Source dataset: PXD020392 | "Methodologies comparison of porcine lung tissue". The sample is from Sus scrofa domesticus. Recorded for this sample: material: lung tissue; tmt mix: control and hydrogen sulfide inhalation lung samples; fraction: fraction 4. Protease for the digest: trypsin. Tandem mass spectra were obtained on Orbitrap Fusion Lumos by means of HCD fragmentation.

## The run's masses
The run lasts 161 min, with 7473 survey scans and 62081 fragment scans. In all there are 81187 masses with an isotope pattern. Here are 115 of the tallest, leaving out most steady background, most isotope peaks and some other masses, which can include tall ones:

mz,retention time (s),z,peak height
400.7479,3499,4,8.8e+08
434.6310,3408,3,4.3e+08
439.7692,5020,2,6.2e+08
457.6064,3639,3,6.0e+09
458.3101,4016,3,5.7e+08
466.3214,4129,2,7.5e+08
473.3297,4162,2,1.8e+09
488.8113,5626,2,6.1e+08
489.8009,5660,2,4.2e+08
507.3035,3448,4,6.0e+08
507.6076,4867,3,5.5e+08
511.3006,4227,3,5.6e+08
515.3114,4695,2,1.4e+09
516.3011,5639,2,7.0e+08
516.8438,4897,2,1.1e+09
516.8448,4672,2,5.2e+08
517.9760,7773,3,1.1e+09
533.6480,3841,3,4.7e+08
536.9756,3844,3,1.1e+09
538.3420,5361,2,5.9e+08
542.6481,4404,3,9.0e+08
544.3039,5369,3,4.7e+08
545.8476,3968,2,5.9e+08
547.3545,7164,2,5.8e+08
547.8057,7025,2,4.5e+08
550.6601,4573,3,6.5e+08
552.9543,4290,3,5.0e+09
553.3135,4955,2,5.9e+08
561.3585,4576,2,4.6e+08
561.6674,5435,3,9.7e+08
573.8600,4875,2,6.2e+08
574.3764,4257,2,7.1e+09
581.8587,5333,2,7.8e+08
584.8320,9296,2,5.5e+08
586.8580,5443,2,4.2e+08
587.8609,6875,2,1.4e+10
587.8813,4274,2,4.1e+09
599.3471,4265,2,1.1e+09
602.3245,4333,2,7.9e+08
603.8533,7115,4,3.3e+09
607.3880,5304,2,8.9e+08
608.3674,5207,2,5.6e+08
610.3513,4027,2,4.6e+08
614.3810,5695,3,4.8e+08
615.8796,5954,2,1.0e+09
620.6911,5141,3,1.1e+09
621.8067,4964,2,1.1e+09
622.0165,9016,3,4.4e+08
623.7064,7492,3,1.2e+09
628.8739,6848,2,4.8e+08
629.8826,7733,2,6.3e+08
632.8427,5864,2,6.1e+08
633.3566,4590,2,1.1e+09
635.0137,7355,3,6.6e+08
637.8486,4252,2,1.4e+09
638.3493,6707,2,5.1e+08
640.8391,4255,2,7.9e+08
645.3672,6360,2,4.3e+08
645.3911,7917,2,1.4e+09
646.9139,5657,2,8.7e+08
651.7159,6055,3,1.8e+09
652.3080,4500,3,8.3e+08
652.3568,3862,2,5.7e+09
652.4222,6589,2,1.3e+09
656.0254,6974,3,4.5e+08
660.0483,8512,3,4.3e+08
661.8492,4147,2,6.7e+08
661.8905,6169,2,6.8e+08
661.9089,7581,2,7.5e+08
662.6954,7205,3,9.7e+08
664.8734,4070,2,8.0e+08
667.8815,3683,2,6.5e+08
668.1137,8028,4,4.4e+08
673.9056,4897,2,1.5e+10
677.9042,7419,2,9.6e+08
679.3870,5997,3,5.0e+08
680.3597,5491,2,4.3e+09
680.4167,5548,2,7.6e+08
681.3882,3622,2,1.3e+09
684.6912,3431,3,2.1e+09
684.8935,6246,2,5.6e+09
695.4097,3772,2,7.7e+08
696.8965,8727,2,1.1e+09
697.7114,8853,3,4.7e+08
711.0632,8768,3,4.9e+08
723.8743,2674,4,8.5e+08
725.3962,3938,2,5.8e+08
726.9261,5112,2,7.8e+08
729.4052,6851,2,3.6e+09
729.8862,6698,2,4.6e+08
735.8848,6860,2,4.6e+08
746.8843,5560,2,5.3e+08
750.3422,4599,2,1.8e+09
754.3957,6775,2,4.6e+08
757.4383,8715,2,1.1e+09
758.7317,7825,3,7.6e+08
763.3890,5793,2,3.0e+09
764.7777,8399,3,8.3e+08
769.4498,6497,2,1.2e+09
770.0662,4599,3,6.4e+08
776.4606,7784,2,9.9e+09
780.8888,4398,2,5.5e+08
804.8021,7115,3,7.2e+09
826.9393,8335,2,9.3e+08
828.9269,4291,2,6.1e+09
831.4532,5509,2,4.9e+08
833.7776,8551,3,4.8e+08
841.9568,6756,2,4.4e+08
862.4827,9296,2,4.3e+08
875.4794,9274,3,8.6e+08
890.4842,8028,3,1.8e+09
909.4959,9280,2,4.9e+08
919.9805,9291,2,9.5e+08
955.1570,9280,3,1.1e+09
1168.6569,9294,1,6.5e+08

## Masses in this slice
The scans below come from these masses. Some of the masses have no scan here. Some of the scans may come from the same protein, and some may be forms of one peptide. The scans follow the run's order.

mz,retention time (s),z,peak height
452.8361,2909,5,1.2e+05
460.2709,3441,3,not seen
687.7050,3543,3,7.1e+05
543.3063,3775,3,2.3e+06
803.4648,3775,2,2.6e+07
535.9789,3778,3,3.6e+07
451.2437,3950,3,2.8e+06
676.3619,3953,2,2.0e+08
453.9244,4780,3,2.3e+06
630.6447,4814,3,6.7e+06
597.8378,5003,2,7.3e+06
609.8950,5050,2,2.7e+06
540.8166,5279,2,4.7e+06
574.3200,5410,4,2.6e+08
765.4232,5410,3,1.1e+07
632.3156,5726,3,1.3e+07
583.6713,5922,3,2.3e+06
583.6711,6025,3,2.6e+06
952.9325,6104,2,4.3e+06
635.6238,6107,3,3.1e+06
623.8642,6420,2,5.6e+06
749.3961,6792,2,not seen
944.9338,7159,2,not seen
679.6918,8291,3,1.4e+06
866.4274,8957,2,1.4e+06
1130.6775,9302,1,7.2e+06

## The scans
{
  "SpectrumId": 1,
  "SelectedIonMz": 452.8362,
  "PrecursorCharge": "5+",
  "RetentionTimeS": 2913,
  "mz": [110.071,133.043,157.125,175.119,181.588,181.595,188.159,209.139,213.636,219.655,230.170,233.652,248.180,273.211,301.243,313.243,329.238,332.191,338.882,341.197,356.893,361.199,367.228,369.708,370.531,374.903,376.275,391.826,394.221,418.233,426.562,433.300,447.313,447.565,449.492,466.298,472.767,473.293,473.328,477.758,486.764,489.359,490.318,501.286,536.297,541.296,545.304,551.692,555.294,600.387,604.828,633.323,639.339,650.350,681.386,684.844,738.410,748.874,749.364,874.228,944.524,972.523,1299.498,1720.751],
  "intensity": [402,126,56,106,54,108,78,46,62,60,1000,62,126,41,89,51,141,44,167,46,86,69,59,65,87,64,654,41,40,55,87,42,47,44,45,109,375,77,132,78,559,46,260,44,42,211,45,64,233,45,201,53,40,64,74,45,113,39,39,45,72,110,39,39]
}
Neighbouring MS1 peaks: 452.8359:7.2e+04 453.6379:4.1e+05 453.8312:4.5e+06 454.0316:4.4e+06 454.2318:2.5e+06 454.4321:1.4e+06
Best match: [+229.1629]-VHSQGPHHVC[+57.0215]ELC[+57.0215]NK[+229.1629], firm, 99%
Protein: Myc-associated zinc finger protein (A0A480YU22)
Annotation:
ion	m/z
y1+ +K[+229.1629]	376.275
y2+ +N	490.318
y3+ +C[+57.0215]	650.350
b1+ +[+229.1629]-V	329.238
b2+ +H	466.298
b2++	233.652
b4+ +SQ	681.386
b4++	341.197
b5+ +G	738.410
b5++	369.708
b6++ +P	418.233
b7+ +H	972.523
b7++	486.764
b8++ +H	555.294
b8+++	370.531
b9++ +V	604.828
b10++ +C[+57.0215]	684.844
b11++ +E	749.364
y2-NH3+	473.293
y3-NH3+	633.323
b4-H2O++	332.191
b7-H2O++	477.758
a1+	301.243
a7+	944.524
H immonium	110.071
C(cam) immonium	133.043
intact tag	230.170

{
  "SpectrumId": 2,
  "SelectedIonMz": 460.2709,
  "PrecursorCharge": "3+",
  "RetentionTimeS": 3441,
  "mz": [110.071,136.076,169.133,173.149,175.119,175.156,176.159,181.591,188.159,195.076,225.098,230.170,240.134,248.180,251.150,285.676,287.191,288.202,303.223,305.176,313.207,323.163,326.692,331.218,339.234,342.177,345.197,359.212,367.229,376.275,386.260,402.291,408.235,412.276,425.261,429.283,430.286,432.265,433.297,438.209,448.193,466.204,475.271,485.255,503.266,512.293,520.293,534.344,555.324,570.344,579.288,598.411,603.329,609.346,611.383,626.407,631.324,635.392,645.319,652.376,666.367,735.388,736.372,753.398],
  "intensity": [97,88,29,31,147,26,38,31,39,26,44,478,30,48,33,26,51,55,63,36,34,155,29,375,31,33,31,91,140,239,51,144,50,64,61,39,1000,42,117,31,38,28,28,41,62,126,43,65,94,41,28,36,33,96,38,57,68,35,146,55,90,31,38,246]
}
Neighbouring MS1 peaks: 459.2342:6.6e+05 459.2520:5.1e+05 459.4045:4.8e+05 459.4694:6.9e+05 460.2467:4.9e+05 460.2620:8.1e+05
Best match: [+229.1629]-TVPVSGPSHLR, firm, 99%
Protein: DDAH family member 2, ADMA-independent (DDAH2, A0A8D0QC41)
Annotation:
ion	m/z
y1+ +R	175.119
y2+ +L	288.202
y3+ +H	425.261
y4+ +S	512.293
y5+ +P	609.346
y5++	305.176
y6+ +G	666.367
y7+ +S	753.398
b1+ +[+229.1629]-T	331.218
b2+ +V	430.286
b4+ +PV	626.407
y3-NH3+	408.235
y7-H2O+	735.388
y7-NH3+	736.372
b2-H2O+	412.276
a1+	303.223
a2+	402.291
a4+	598.411
int. SH	225.098
int. HL	251.150
H immonium	110.071
intact tag	230.170

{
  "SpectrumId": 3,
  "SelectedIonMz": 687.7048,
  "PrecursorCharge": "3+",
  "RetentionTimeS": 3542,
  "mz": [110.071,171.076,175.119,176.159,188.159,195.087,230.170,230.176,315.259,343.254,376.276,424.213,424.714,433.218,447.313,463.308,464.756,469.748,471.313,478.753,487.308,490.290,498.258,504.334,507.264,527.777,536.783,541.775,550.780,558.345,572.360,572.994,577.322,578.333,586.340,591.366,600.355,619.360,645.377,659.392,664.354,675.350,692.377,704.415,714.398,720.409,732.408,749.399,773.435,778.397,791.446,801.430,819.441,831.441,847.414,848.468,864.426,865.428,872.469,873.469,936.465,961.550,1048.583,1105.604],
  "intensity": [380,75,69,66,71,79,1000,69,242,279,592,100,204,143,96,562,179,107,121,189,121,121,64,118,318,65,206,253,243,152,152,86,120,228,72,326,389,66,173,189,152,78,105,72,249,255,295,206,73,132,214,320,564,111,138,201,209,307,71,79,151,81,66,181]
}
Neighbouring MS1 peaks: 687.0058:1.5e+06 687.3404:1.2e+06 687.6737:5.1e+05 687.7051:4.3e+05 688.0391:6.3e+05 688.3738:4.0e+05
Best match: [+229.1629]-LGSASSSHGSIQESQK[+229.1629], firm, 99%
Protein: Calcium/calmodulin-dependent protein kinase type IV (A0A8D1KKU1)
Annotation:
ion	m/z
y1+ +K[+229.1629]	376.276
y2+ +Q	504.334
y3+ +S	591.366
y4+ +E	720.409
y5+ +Q	848.468
y6+ +I	961.550
y7+ +S	1048.583
y8+ +G	1105.604
b1+ +[+229.1629]-L	343.254
b3+ +GS	487.308
b4+ +A	558.345
b5+ +S	645.377
b6+ +S	732.408
b7+ +S	819.441
b8++ +H	478.753
b9++ +G	507.264
b10++ +S	550.780
y5-NH3+	831.441
b6-H2O+	714.398
b7-H2O+	801.430
b8-H2O++	469.748
b9-H2O++	498.258
b10-H2O++	541.775
a1+	315.259
a6+	704.415
a7+	791.446
int. HG	195.087
H immonium	110.071
intact tag	230.170

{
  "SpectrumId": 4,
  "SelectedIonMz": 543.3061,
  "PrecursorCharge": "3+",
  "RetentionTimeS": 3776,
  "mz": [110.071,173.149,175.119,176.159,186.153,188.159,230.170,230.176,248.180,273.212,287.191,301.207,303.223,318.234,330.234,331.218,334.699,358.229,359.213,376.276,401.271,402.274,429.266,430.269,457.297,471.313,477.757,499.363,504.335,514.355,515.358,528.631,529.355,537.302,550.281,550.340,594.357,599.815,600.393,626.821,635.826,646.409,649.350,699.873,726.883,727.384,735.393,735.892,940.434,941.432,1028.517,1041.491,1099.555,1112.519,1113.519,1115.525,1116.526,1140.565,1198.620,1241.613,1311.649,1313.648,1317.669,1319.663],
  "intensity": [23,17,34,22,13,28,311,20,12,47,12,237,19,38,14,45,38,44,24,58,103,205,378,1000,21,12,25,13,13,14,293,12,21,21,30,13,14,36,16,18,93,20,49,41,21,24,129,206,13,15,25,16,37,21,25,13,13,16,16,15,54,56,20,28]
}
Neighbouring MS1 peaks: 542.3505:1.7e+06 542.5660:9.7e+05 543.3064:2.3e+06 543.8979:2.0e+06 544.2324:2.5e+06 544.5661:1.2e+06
Best match: [+229.1629]-TVVAGSSEAAQK[+229.1629] plus a sodium ion in place of a proton (+21.982 Da), site not determined, tentative, 40%
Protein: DDAH family member 2, ADMA-independent (DDAH2, A0A8D0QC41), if the peptide is right
Annotation:
ion	m/z
y1+ +K[+229.1629]	376.276
y2+ +Q	504.335
y4+ +AA	646.409
y8+	1028.517
y9+ +A	1099.555
y9++	550.281
y10+ +V	1198.620
y10++	599.815
y11++ +V	649.350
b1+ +[+229.1629]-T	331.218
b3+ +VV	529.355
b4+ +A	600.393
a1+	303.223
precursor-H2O+++	537.302
intact tag	230.170

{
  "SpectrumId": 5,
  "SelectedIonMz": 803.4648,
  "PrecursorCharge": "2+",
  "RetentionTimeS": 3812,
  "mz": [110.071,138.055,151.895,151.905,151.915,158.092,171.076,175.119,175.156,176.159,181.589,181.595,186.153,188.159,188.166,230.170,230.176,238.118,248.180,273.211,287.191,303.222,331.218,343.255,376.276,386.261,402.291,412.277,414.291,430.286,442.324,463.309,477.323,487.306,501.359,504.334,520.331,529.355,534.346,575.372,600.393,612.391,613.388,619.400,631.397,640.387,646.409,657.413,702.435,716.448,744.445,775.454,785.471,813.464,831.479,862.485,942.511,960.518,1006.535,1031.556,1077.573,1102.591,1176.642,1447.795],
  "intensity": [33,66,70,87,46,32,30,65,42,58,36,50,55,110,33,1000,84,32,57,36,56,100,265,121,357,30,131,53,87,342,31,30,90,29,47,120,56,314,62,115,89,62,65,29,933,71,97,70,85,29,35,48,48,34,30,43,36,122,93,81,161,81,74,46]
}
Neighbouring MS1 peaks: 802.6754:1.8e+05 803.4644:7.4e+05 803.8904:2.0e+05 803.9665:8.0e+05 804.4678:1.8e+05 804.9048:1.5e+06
Best match: [+229.1629]-TVVAGSSEAAQK[+229.1629], firm, 99%
Protein: DDAH family member 2, ADMA-independent (DDAH2, A0A8D0QC41)
Annotation:
ion	m/z
y1+ +K[+229.1629]	376.276
y2+ +Q	504.334
y3+ +A	575.372
y4+ +A	646.409
y5+ +E	775.454
y6+ +S	862.485
y8+ +GS	1006.535
y9+ +A	1077.573
y10+ +V	1176.642
b1+ +[+229.1629]-T	331.218
b2+ +V	430.286
b3+ +V	529.355
b4+ +A	600.393
b5+ +G	657.413
b6+ +S	744.445
b7+ +S	831.479
b8+ +E	960.518
b9+ +A	1031.556
b10+ +A	1102.591
y2-NH3+	487.306
b2-H2O+	412.277
b7-H2O+	813.464
b8-H2O+	942.511
a1+	303.222
a2+	402.291
a3+	501.359
a6+	716.448
intact tag	230.170

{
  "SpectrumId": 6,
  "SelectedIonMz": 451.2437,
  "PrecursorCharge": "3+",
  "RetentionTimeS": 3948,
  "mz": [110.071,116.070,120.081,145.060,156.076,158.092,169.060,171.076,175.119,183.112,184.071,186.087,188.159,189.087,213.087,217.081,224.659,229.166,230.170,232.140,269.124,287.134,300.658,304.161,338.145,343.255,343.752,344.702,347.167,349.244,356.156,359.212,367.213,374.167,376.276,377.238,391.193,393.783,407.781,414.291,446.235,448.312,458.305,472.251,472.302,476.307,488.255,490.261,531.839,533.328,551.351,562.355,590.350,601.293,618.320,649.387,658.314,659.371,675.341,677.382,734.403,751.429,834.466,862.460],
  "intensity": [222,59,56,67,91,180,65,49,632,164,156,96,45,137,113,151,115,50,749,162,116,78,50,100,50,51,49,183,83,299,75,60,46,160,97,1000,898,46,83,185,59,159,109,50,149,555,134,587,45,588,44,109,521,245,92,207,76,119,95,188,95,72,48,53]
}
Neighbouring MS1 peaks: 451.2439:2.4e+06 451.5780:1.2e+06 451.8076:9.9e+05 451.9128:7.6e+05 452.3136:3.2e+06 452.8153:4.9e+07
Best match: [+229.1629]-FVGGSGQVSER, firm, 99%
Protein: Amine oxidase (A0A480TPN3)
Annotation:
ion	m/z
y1+ +R	175.119
y2+ +E	304.161
y3+ +S	391.193
y4+ +V	490.261
y5+ +Q	618.320
y6+ +G	675.341
b1+ +[+229.1629]-F	377.238
b2+ +V	476.307
b3+ +G	533.328
b4+ +G	590.350
b5+ +S	677.382
b6+ +G	734.403
b7+ +Q	862.460
y1-NH3+	158.092
y2-NH3+	287.134
y3-NH3+	374.167
y4-H2O+	472.251
y5-NH3+	601.293
y5-H2O++	300.658
y6-NH3+	658.314
b5-H2O+	659.371
a1+	349.244
a2+	448.312
a4+	562.355
a5+	649.387
a7+	834.466
int. GS	145.060
int. GQ	186.087
int. SE-CO	189.087
int. SE	217.081
F immonium	120.081
intact tag	230.170

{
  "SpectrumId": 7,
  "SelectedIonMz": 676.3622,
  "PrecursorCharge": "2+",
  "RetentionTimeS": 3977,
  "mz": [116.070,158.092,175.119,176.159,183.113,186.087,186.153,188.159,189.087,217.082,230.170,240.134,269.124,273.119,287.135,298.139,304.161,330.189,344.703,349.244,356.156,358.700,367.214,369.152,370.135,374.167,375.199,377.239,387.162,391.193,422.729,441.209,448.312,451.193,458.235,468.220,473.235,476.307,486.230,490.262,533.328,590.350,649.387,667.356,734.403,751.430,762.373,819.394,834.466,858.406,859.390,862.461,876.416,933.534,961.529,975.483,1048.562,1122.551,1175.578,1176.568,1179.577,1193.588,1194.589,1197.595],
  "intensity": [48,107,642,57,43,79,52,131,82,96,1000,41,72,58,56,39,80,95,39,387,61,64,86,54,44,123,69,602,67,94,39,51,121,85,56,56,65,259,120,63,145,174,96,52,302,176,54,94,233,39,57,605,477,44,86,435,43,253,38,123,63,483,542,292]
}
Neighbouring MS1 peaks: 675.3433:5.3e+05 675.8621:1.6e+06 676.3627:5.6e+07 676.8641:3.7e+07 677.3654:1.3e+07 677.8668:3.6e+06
Same neutral mass as scan 6, at another charge and at about the same time. Shared peaks include that scan's b3+, b4+, b6+, b7+, y1+, y2+, y3+ and y4+.
Best match: [+229.1629]-FVGGSGQVSER, firm, 99%
Protein: Amine oxidase (A0A480TPN3)
Annotation:
ion	m/z
y1+ +R	175.119
y2+ +E	304.161
y3+ +S	391.193
y4+ +V	490.262
y7+ +SGQ	762.373
y8+ +G	819.394
y9+ +G	876.416
y10+ +V	975.483
b1+ +[+229.1629]-F	377.239
b2+ +V	476.307
b3+ +G	533.328
b4+ +G	590.350
b6+ +SG	734.403
b7+ +Q	862.461
b8+ +V	961.529
b9+ +S	1048.562
y1-NH3+	158.092
y2-NH3+	287.135
y3-NH3+	374.167
y4-NH3+	473.235
y9-H2O+	858.406
y9-NH3+	859.390
a1+	349.244
a2+	448.312
a7+	834.466
a8+	933.534
precursor-H2O++	667.356
int. GQ	186.087
int. SE-CO	189.087
int. SE	217.082
int. SGQ	273.119
intact tag	230.170

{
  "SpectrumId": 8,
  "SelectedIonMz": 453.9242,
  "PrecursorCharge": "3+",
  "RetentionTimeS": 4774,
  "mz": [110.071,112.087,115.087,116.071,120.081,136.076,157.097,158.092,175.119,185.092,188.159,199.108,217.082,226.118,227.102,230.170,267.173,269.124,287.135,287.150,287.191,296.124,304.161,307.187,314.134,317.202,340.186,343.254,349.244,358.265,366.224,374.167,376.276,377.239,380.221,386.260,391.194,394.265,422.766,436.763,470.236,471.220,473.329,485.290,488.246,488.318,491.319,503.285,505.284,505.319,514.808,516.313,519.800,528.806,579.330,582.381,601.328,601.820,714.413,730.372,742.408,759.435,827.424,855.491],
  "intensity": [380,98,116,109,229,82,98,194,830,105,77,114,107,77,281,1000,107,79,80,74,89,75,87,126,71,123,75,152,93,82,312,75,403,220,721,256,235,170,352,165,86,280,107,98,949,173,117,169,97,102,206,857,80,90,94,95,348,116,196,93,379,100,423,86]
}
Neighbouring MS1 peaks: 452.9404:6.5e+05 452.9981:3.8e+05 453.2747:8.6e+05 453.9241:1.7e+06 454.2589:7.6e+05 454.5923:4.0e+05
Best match: [+229.1629]-FRPELPSER, firm, 99%
Protein: Amine oxidase (A0A480TPN3)
Annotation:
ion	m/z
y1+ +R	175.119
y2+ +E	304.161
y3+ +S	391.194
y4+ +P	488.246
y5+ +L	601.328
y6+ +E	730.372
y7+ +P	827.424
b1+ +[+229.1629]-F	377.239
b2++ +R	267.173
b4+ +PE	759.435
b4++	380.221
b5++ +L	436.763
b6++ +P	485.290
b7++ +S	528.806
y1-NH3+	158.092
y2-NH3+	287.135
y3-NH3+	374.167
y4-H2O+	470.236
y4-NH3+	471.220
b2-NH3+	516.313
b3-NH3++	307.187
b4-NH3+	742.408
b5-NH3+	855.491
b7-H2O++	519.800
a1+	349.244
int. PS-CO	157.097
int. PS	185.092
int. PE-CO	199.108
int. SE	217.082
int. PE	227.102
int. PSE-H2O	296.124
int. PSE	314.134
int. PEL	340.186
R-NH3 immonium	112.087
F immonium	120.081
intact tag	230.170

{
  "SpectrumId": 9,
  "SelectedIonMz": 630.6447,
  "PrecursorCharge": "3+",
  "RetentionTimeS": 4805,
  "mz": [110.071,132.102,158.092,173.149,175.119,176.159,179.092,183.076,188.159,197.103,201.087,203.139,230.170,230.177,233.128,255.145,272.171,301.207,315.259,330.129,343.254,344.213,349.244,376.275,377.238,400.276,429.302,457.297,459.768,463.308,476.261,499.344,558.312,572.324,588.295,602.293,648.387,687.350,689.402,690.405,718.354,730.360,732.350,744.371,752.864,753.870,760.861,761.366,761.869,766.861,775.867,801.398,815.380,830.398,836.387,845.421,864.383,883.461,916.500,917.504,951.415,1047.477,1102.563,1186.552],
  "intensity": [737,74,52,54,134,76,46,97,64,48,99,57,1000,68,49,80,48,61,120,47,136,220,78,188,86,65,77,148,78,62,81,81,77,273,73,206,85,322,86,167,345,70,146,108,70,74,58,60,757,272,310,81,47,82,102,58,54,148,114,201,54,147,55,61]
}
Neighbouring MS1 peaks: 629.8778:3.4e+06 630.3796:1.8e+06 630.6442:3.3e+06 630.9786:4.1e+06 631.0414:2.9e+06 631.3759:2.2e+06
Best match: [+229.1629]-NIDDGTSDRPYSHAL, firm, 99%
Protein: Large ribosomal subunit protein eL27 (RPL27, A1XQU5)
Annotation:
ion	m/z
y1+ +L	132.102
y2+ +A	203.139
b1+ +[+229.1629]-N	344.213
b2+ +I	457.297
b3+ +D	572.324
b4+ +D	687.350
b5+ +G	744.371
b6+ +T	845.421
b8+ +SD	1047.477
b9++ +R	602.293
b11++ +PY	732.350
b12++ +S	775.867
b9-NH3+	1186.552
b12-H2O++	766.861
a2+	429.302
H immonium	110.071
intact tag	230.170

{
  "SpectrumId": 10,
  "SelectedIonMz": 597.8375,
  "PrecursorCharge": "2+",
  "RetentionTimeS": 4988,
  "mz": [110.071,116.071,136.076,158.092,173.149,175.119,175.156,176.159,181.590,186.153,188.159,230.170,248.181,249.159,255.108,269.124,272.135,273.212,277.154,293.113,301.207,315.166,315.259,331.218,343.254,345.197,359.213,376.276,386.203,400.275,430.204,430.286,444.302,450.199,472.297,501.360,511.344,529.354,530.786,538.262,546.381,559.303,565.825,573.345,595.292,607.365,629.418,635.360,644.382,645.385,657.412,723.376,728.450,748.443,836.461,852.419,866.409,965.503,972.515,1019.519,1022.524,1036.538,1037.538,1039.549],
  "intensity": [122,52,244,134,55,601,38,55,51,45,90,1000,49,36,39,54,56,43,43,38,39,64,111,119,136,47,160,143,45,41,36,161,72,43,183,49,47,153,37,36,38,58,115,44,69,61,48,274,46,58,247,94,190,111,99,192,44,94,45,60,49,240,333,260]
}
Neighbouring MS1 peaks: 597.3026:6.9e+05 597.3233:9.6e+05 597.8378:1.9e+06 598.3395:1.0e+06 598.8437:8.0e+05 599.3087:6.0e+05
Best match: [+229.1629]-ISVQAYER, firm, 98%
Protein: N-fatty-acyl-amino acid synthase/hydrolase PM20D1 (A0A8D0TI49)
Annotation:
ion	m/z
y1+ +R	175.119
y4+ +AYE	538.262
y7+ +SVQ	852.419
b1+ +[+229.1629]-I	343.254
b2+ +S	430.286
b3+ +V	529.354
b4+ +Q	657.412
b5+ +A	728.450
y1-NH3+	158.092
y3-NH3+	450.199
b3-H2O+	511.344
a1+	315.259
a3+	501.360
a4+	629.418
int. SVQ	315.166
int. SVQA	386.203
Y immonium	136.076
intact tag	230.170

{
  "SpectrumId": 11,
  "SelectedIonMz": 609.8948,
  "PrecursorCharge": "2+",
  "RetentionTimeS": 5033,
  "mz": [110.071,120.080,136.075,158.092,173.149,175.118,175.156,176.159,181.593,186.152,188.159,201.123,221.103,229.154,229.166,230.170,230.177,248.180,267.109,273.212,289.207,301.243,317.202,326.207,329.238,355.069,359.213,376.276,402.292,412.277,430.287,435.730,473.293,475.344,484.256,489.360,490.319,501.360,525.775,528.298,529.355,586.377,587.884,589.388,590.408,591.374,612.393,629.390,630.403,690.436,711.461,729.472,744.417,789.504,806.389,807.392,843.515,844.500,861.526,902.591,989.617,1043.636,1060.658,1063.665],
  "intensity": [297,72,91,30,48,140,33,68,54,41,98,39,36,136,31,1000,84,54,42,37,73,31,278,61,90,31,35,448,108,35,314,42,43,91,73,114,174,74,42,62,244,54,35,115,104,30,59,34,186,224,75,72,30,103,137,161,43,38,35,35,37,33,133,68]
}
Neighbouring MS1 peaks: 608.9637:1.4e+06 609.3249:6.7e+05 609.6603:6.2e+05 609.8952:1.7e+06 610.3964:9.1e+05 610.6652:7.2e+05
Best match: [+229.1629]-SLVSLNK[+229.1629], tentative, 55%
Protein: Prominin 1 (A0A8D2CBB8), if the peptide is right
Annotation:
ion	m/z
y1+ +K[+229.1629]	376.276
y2+ +N	490.319
y4+ +SL	690.436
y5+ +V	789.504
y6+ +L	902.591
b1+ +[+229.1629]-S	317.202
b2+ +L	430.287
b3+ +V	529.355
b5+ +SL	729.472
b6+ +N	843.515
y2-NH3+	473.293
y3-NH3+	586.377
b2-H2O+	412.277
b5-H2O+	711.461
a1+	289.207
a2+	402.292
a3+	501.360
intact tag	230.170

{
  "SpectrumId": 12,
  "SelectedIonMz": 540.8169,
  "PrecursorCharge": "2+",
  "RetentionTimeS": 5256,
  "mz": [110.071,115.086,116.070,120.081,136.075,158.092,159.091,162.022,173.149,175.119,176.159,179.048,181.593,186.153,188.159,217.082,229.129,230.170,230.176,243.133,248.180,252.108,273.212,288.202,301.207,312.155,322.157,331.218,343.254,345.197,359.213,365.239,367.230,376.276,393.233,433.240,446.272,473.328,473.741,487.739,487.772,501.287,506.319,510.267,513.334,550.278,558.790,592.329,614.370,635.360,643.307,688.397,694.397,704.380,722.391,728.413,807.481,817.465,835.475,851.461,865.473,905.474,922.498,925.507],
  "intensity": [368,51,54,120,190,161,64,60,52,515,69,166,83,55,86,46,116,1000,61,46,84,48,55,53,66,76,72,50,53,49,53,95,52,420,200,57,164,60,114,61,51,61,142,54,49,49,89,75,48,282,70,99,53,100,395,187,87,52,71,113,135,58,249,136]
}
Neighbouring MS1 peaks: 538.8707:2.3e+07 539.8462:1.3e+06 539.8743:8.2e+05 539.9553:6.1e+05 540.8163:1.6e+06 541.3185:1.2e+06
Best match: [+229.1629]-YIESLAR, firm, 99%
Protein: CLIP-associating protein 1 (CLASP1, A0A0B8RW00)
Annotation:
ion	m/z
y1+ +R	175.119
y4+ +SLA	446.272
y6+ +IE	688.397
b1+ +[+229.1629]-Y	393.233
b2+ +I	506.319
b3+ +E	635.360
b4+ +S	722.391
b5+ +L	835.475
y1-NH3+	158.092
y2-NH3+	229.129
b4-H2O+	704.380
b5-H2O+	817.465
a1+	365.239
a4+	694.397
a5+	807.481
Y immonium	136.075
intact tag	230.170

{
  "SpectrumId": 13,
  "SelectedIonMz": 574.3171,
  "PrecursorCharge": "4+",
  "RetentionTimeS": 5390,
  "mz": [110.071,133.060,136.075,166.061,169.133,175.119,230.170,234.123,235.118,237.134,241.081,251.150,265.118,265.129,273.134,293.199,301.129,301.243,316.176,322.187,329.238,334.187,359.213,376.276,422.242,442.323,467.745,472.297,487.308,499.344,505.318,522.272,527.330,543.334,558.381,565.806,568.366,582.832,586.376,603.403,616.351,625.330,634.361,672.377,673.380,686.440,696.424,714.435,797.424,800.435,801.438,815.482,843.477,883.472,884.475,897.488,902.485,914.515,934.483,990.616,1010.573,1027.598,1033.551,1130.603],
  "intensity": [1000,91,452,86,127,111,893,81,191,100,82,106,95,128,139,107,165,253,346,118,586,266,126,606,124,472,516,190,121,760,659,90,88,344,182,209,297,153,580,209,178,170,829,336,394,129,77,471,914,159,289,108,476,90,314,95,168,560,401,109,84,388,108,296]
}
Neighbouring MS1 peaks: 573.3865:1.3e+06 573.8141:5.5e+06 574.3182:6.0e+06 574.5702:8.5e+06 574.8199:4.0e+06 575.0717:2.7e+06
Best match: [+229.1629]-VLGSQEALHPVHYEEK[+229.1629], firm, 99%
Protein: Amine oxidase (A0A480TPN3)
Annotation:
ion	m/z
y1+ +K[+229.1629]	376.276
y2+ +E	505.318
y3+ +E	634.361
y4+ +Y	797.424
y5+ +H	934.483
y5++	467.745
y6+ +V	1033.551
y7+ +P	1130.603
y7++	565.806
b1+ +[+229.1629]-V	329.238
b2+ +L	442.323
b3+ +G	499.344
b4+ +S	586.376
b5+ +Q	714.435
b6+ +E	843.477
b7+ +A	914.515
b8+ +L	1027.598
b9++ +H	582.832
y2-H2O+	487.308
y3-H2O+	616.351
y8-H2O++	625.330
b4-H2O+	568.366
b5-H2O+	696.424
b7-NH3+	897.488
b8-NH3+	1010.573
b11-NH3++	672.377
a1+	301.243
a4+	558.381
a5+	686.440
a6+	815.482
int. HP	235.118
int. VH	237.134
int. LH	251.150
int. HY-CO	273.134
int. HY	301.129
int. ALH	322.187
int. HPV	334.187
H immonium	110.071
Y immonium	136.075
intact tag	230.170

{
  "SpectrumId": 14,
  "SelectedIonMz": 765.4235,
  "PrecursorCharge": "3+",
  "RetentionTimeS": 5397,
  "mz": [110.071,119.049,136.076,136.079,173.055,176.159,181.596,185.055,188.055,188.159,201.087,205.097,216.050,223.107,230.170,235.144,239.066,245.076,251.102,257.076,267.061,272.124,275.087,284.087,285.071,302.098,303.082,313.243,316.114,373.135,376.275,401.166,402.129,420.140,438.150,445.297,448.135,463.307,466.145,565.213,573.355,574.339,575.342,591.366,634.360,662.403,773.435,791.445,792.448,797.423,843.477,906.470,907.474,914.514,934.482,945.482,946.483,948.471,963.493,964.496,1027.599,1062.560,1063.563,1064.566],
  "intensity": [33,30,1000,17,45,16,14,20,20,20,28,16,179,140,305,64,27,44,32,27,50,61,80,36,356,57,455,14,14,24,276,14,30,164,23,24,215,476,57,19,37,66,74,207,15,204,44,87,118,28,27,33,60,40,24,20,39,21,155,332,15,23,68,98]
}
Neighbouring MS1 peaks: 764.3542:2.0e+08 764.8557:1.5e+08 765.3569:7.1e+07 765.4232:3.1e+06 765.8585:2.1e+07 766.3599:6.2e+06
Same neutral mass as scan 13, in a different charge state and at about the same time. Shared peaks include that scan's b6+, b7+, b8+, y1+, y3+, y4+ and y5+.
Best match: [+229.1629]-VLGSQEALHPVHYEEK[+229.1629], good, 90%
Protein: Amine oxidase (A0A480TPN3)
Annotation:
ion	m/z
y1+ +K[+229.1629]	376.275
y3+ +EE	634.360
y4+ +Y	797.423
y5+ +H	934.482
b6+	843.477
b7+ +A	914.514
b8+ +L	1027.599
H immonium	110.071
Y immonium	136.076
intact tag	230.170

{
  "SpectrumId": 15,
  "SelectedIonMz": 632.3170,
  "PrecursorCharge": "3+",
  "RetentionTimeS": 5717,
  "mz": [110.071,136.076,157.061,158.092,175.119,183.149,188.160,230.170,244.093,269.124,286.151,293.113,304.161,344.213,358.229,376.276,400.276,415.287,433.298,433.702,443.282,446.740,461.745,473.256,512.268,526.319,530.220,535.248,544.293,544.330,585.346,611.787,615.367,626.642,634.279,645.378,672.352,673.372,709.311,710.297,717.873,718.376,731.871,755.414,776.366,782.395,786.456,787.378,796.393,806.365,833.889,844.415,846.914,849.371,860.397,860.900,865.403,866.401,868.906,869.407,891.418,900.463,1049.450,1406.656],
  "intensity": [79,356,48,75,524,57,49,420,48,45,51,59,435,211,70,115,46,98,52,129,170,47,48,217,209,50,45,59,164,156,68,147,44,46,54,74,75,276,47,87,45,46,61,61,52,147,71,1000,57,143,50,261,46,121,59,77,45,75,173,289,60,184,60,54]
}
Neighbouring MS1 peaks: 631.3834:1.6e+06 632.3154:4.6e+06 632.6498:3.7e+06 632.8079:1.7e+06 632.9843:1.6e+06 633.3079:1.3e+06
Best match: [+229.1629]-NVTELNEPLSNEER plus a sodium ion in place of a proton (+21.982 Da), site not determined, good, 90%
Protein: Tyrosine 3-monooxygenase/tryptophan 5-monooxygenase activation protein gamma (YWHAG, A0A4X1UM41)
Annotation:
ion	m/z
y1+ +R	175.119
y2+ +E	304.161
y5+ +SNE	634.279
y7+ +PL	844.415
y10++ +LNE[+21.9819]	611.787
y13++ +VTE	776.366
b1+ +[+229.1629]-N	344.213
b2+ +V	443.282
b3+ +T	544.330
b4+ +E	673.372
b5+ +L	786.456
y1-NH3+	158.092
y2-H2O+	286.151
y4-NH3+	530.220
b3-H2O+	526.319
a2+	415.287
a4+	645.378
precursor-NH3+++	626.642
intact tag	230.170

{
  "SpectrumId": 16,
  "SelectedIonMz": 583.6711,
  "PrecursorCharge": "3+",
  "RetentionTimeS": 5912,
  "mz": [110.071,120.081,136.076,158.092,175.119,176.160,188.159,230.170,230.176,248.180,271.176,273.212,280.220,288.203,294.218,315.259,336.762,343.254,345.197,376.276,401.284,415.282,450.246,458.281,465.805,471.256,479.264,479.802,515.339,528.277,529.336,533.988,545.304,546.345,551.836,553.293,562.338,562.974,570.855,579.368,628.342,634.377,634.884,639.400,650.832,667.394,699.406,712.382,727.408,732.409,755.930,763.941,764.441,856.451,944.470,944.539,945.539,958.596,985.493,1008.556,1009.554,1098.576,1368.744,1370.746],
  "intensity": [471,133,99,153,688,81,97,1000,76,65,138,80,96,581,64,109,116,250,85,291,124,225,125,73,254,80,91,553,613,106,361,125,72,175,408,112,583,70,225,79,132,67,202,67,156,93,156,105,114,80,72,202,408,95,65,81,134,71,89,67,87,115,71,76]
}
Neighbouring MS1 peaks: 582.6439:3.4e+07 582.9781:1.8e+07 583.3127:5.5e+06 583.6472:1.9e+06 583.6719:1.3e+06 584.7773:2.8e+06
Best match: [+229.1629]-K[+229.1629]LEEVM[+15.9949]QELR, firm, 99%
Protein: Coronin (A0A8D1BZ38)
Annotation:
ion	m/z
y1+ +R	175.119
y2+ +L	288.203
y4+ +QE	545.304
b1++ +[+229.1629]-K[+229.1629]	294.218
b3++ +LE	415.282
b4+ +E	958.596
b4++	479.802
b5++ +V	529.336
y1-NH3+	158.092
y2-NH3+	271.176
y4-NH3+	528.277
y5-CH4SO+	628.342
y6-CH4SO+	727.408
y7-CH4SO+	856.451
y8-CH4SO+	985.493
y9-CH4SO+	1098.576
precursor-CH4SO+++	562.338
intact tag	230.170

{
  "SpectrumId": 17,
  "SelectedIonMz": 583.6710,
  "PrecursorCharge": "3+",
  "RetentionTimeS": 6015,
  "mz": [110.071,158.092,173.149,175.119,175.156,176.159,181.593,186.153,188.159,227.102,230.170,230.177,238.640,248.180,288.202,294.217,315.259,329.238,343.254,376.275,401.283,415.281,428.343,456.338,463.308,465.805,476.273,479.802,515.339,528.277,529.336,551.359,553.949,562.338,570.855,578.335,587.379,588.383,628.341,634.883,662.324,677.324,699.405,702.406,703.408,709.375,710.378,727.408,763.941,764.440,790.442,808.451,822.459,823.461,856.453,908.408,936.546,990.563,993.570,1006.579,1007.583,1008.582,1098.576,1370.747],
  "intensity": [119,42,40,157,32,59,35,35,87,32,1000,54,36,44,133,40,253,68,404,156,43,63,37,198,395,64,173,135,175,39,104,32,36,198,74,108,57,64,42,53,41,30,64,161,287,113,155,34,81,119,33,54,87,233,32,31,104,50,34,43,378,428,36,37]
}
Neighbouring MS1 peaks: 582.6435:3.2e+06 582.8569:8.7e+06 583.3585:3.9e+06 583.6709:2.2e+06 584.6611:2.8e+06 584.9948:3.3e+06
The same precursor as scan 16, but 2 min later. The peaks in common include scan 16's b1++, b3++, b4++, b5++, y1+ and y2+.
Best match: [+229.1629]-K[+229.1629]LEEVM[+15.9949]QELR, good, 90%
Protein: Coronin (A0A8D1BZ38)
Annotation:
ion	m/z
y1+ +R	175.119
y2+ +L	288.202
b1++ +[+229.1629]-K[+229.1629]	294.217
b3++ +LE	415.281
b4++ +E	479.802
b5++ +V	529.336
y1-NH3+	158.092
y4-NH3+	528.277
y5-CH4SO+	628.341
y6-CH4SO+	727.408
y7-CH4SO+	856.453
y9-CH4SO+	1098.576
precursor-CH4SO+++	562.338
intact tag	230.170

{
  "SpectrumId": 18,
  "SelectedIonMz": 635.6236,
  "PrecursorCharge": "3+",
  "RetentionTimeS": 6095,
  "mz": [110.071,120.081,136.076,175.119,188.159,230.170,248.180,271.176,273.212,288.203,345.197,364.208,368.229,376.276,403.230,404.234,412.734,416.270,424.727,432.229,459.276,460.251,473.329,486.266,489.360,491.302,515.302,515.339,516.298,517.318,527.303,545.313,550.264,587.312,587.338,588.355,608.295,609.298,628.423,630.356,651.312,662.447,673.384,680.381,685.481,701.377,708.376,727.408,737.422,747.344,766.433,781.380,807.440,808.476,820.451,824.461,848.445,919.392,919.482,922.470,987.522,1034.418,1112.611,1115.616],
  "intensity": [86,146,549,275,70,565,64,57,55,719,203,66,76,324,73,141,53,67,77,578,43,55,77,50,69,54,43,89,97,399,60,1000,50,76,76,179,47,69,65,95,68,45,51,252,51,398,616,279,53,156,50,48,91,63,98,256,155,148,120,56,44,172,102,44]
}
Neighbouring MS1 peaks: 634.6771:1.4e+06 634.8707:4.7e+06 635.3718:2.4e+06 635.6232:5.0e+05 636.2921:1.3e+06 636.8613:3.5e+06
Best match: [+229.1629]-DSLYVDGDC[+57.0215]TM[+15.9949]DIR, firm, 99%
Protein: Profilin (PFN2, I3L660)
Annotation:
ion	m/z
y1+ +R	175.119
y2+ +I	288.203
y3+ +D	403.230
y4+ +M[+15.9949]	550.264
y5+ +T	651.312
b1+ +[+229.1629]-D	345.197
b2+ +S	432.229
b3+ +L	545.313
b4+ +Y	708.376
b5+ +V	807.440
b6+ +D	922.470
y2-NH3+	271.176
y4-CH4SO+	486.266
y5-CH4SO+	587.312
y6-CH4SO+	747.344
y8-CH4SO+	919.392
y9-CH4SO+	1034.418
b3-H2O+	527.303
a2+	404.234
a3+	517.318
a4+	680.381
Y immonium	136.076
intact tag	230.170
Likely also present: [+229.1629]-TQGANFAYPPGSTPIR (3+, m/z 636.01): b2+ 459.276, b3+ 516.298, b4+ 587.338, y6+ 630.356, b5+ 701.377, y7+ 727.408, y8+ 824.461, b6+ 848.445, b7+ 919.482, y9+ 987.522

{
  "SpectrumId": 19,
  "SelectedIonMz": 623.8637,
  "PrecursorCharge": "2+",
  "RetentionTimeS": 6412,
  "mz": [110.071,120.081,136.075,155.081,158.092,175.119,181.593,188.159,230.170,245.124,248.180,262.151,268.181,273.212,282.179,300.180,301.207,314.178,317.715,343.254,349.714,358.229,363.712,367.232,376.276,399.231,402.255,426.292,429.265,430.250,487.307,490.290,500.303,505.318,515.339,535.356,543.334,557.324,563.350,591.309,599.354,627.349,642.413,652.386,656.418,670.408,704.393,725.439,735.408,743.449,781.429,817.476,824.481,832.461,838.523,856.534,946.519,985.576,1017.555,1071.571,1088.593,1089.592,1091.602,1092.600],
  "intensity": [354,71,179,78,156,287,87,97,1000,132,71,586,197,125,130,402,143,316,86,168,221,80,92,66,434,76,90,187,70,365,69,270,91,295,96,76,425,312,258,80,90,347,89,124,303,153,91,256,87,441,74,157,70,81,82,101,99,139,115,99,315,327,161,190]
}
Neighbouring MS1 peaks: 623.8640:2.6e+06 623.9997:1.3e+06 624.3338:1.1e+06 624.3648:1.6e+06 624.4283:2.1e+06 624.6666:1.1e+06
Best match: [+229.1629]-AEILSLESR, firm, 99%
Protein: Ring finger protein 214 (RNF214, A0A287AE39)
Annotation:
ion	m/z
y1+ +R	175.119
y2+ +S	262.151
y5+ +SLE	591.309
y6+ +L	704.393
y7+ +I	817.476
y8+ +E	946.519
b1+ +[+229.1629]-A	301.207
b2+ +E	430.250
b3+ +I	543.334
b4+ +L	656.418
b5+ +S	743.449
b6+ +L	856.534
b7+ +E	985.576
y1-NH3+	158.092
y2-NH3+	245.124
b5-H2O+	725.439
b6-H2O+	838.523
a1+	273.212
a2+	402.255
a3+	515.339
intact tag	230.170
Likely also present: [+229.1629]-QAAGIPGITPTEEK[+229.1629] (3+, m/z 624.03): y1+ 376.276, b2+ 429.265, b3+ 500.303, y2+ 505.318, b4+ 557.324, b5+ 670.408, y4+ 735.408, b7+ 824.481, y5+ 832.461

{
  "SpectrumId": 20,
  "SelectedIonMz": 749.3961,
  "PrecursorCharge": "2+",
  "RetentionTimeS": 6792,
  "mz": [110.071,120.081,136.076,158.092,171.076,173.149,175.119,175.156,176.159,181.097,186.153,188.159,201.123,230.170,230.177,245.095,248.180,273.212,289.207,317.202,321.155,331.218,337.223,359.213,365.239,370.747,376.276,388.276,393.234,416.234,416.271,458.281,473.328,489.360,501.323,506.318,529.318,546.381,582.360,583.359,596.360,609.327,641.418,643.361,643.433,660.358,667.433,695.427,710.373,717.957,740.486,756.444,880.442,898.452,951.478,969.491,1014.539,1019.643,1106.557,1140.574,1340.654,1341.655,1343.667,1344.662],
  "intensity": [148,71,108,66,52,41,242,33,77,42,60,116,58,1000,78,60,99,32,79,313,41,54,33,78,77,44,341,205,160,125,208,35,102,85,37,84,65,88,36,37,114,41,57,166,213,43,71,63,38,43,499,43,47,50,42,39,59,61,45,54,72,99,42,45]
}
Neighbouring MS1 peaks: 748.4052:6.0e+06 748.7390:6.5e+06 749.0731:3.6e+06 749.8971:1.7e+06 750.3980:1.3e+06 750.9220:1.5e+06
Best match: unknown

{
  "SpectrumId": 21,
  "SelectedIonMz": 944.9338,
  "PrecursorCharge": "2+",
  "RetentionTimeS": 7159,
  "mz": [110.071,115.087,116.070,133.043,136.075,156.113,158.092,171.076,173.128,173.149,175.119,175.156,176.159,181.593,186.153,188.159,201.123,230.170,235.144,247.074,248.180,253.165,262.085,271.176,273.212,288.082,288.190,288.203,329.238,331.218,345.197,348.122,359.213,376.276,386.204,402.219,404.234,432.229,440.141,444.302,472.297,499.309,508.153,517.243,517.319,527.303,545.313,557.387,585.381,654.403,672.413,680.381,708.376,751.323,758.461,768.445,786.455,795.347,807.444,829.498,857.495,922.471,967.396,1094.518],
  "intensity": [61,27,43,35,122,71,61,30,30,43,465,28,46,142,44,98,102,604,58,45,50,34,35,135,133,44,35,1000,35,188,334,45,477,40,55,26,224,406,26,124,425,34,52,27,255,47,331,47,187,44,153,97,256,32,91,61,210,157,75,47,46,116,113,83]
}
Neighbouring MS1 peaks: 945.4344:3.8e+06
Compared with scan 18, the neutral mass is about 16.00 Da lighter. Shared peaks include that scan's b1+, b2+, b3+, b4+, b5+, b6+, y1+ and y2+.
Best match: [+229.1629]-DSLYVDGDC[+57.0215]TMDIR, firm, 99%
Protein: Profilin (PFN2, I3L660)
Annotation:
ion	m/z
y1+ +R	175.119
y2+ +I	288.203
y6+	795.347
y8+ +GD	967.396
b1+ +[+229.1629]-D	345.197
b2+ +S	432.229
b3+ +L	545.313
b4+ +Y	708.376
b5+ +V	807.444
b6+ +D	922.471
b8+ +GD	1094.518
y1-NH3+	158.092
y2-NH3+	271.176
y3-NH3+	386.204
y4-NH3+	517.243
b3-H2O+	527.303
a2+	404.234
a3+	517.319
a4+	680.381
int. SL-CO	173.128
int. SL	201.123
int. MD	247.074
int. C[+57.0215]T	262.085
int. DGD	288.082
int. TMD	348.122
int. DC[+57.0215]TM	508.153
C(cam) immonium	133.043
Y immonium	136.075
intact tag	230.170

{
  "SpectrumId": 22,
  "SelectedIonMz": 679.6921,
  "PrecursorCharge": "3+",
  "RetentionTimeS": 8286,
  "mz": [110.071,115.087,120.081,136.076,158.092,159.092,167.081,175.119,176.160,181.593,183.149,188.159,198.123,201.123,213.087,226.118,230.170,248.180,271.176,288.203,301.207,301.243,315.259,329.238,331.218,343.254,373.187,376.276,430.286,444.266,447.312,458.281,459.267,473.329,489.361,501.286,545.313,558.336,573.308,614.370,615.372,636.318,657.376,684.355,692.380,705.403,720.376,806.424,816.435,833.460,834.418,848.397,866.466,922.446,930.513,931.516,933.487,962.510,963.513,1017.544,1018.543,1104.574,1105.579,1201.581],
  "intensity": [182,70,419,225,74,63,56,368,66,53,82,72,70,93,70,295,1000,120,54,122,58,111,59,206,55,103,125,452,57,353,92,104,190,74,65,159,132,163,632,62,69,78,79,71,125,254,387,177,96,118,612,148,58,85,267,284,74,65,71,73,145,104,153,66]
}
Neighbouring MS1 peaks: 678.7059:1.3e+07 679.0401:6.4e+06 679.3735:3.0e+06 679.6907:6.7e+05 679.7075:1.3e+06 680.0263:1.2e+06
Best match: [+229.1629]-VDEFNVSSPQFVGNLR, firm, 99%
Protein: Cyclin-H (A0A480PSN3)
Annotation:
ion	m/z
y1+ +R	175.119
y2+ +L	288.203
y4+ +GN	459.267
y5+ +V	558.336
y6+ +F	705.403
y7+ +Q	833.460
y8+ +P	930.513
y9+ +S	1017.544
y10+ +S	1104.574
b1+ +[+229.1629]-V	329.238
b2+ +D	444.266
b3+ +E	573.308
b4+ +F	720.376
b5+ +N	834.418
b6+ +V	933.487
y1-NH3+	158.092
y2-NH3+	271.176
y7-NH3+	816.435
a1+	301.243
a3+	545.313
a4+	692.380
a5+	806.424
int. PQ-CO	198.123
int. PQ	226.118
int. PQF	373.187
F immonium	120.081
intact tag	230.170
y8+ iso1	931.516

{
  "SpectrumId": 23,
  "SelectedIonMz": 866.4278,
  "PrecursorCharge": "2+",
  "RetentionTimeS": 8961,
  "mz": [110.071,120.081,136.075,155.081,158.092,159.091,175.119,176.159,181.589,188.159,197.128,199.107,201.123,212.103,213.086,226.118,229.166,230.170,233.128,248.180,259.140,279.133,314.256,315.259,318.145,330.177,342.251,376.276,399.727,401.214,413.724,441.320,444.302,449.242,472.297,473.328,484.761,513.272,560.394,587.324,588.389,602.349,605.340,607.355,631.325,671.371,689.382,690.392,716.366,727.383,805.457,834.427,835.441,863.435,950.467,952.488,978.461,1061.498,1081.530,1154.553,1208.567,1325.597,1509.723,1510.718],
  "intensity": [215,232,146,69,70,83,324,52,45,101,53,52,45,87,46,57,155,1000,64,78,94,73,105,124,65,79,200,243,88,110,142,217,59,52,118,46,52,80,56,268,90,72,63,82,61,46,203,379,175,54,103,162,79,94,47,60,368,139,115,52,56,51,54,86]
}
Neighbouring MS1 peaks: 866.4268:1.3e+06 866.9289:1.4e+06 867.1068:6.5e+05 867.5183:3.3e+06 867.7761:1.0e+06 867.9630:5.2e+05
Best match: [+229.1629]-LEDEFDM[+15.9949]FALTR, firm, 99%
Protein: Target of myb1 membrane trafficking protein (TOM1, A0A8D1FVC2)
Annotation:
ion	m/z
y1+ +R	175.119
y5+	607.355
b2+ +[+229.1629]-LE	472.297
b3+ +D	587.324
b4+ +E	716.366
b5+ +F	863.435
b6+ +D	978.461
y1-NH3+	158.092
y2-NH3+	259.140
y6-CH4SO+	690.392
y8-CH4SO+	952.488
y9-CH4SO+	1081.530
b7-CH4SO+	1061.498
b8-CH4SO+	1208.567
b9-H2O+	1325.597
a1+	315.259
a2+	444.302
a5+	835.441
a6+	950.467
precursor-CH4SO++	834.427
F immonium	120.081
intact tag	230.170

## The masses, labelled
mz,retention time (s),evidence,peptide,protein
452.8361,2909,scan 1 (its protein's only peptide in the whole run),[+229.1629]-VHSQGPHHVC[+57.0215]ELC[+57.0215]NK[+229.1629],Myc-associated zinc finger protein (A0A480YU22) (rests on one peptide)
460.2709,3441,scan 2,[+229.1629]-TVPVSGPSHLR,DDAH2
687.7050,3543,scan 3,[+229.1629]-LGSASSSHGSIQESQK[+229.1629],Calcium/calmodulin-dependent protein kinase type IV (A0A8D1KKU1)
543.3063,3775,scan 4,"[+229.1629]-TVVAGSSEAAQK[+229.1629] and a sodium ion in place of a proton (+21.982 Da), position not fixed by the fragments (only a guess)","DDAH2, if the peptide is right"
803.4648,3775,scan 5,[+229.1629]-TVVAGSSEAAQK[+229.1629],DDAH2
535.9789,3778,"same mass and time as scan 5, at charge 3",[+229.1629]-TVVAGSSEAAQK[+229.1629],DDAH2
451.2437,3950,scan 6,[+229.1629]-FVGGSGQVSER,Amine oxidase (A0A480TPN3)
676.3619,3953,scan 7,[+229.1629]-FVGGSGQVSER,Amine oxidase (A0A480TPN3)
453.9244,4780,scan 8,[+229.1629]-FRPELPSER,Amine oxidase (A0A480TPN3)
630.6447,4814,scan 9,[+229.1629]-NIDDGTSDRPYSHAL,RPL27
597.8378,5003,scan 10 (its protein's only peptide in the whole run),[+229.1629]-ISVQAYER,N-fatty-acyl-amino acid synthase/hydrolase PM20D1 (A0A8D0TI49) (rests on one peptide)
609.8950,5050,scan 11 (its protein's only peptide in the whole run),[+229.1629]-SLVSLNK[+229.1629] (uncertain),"Prominin 1 (A0A8D2CBB8), if the peptide is right (rests on one peptide)"
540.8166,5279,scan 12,[+229.1629]-YIESLAR,CLASP1
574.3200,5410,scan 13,[+229.1629]-VLGSQEALHPVHYEEK[+229.1629],Amine oxidase (A0A480TPN3)
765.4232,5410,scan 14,[+229.1629]-VLGSQEALHPVHYEEK[+229.1629],Amine oxidase (A0A480TPN3)
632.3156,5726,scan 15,[+229.1629]-NVTELNEPLSNEER with a sodium ion in place of a proton (+21.982 Da) (unlocalised),YWHAG
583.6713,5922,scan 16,[+229.1629]-K[+229.1629]LEEVM[+15.9949]QELR,Coronin (A0A8D1BZ38)
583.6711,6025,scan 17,[+229.1629]-K[+229.1629]LEEVM[+15.9949]QELR,Coronin (A0A8D1BZ38)
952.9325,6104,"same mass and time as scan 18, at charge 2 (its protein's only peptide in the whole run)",[+229.1629]-DSLYVDGDC[+57.0215]TM[+15.9949]DIR,PFN2 (rests on one peptide)
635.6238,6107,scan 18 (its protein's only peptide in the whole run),[+229.1629]-DSLYVDGDC[+57.0215]TM[+15.9949]DIR,PFN2 (rests on one peptide)
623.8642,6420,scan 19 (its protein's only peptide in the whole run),[+229.1629]-AEILSLESR,RNF214 (rests on one peptide)
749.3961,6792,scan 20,no label,-
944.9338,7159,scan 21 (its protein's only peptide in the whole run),[+229.1629]-DSLYVDGDC[+57.0215]TMDIR,PFN2 (rests on one peptide)
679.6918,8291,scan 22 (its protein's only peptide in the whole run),[+229.1629]-VDEFNVSSPQFVGNLR,Cyclin-H (A0A480PSN3) (rests on one peptide)
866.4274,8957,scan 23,[+229.1629]-LEDEFDM[+15.9949]FALTR,TOM1
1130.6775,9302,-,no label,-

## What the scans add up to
- Scans 2 and 5: 2 peptides of DDAH family member 2, ADMA-independent (DDAH2, A0A8D0QC41). These scans cover residues 163-173 and 183-194 of its 285 residues. Scan 4 may belong here too.
- Scans 6, 7, 8, 13 and 14: 3 peptides of Amine oxidase (A0A480TPN3). These scans cover residues 522-532, 586-594 and 683-698 of its 832 residues.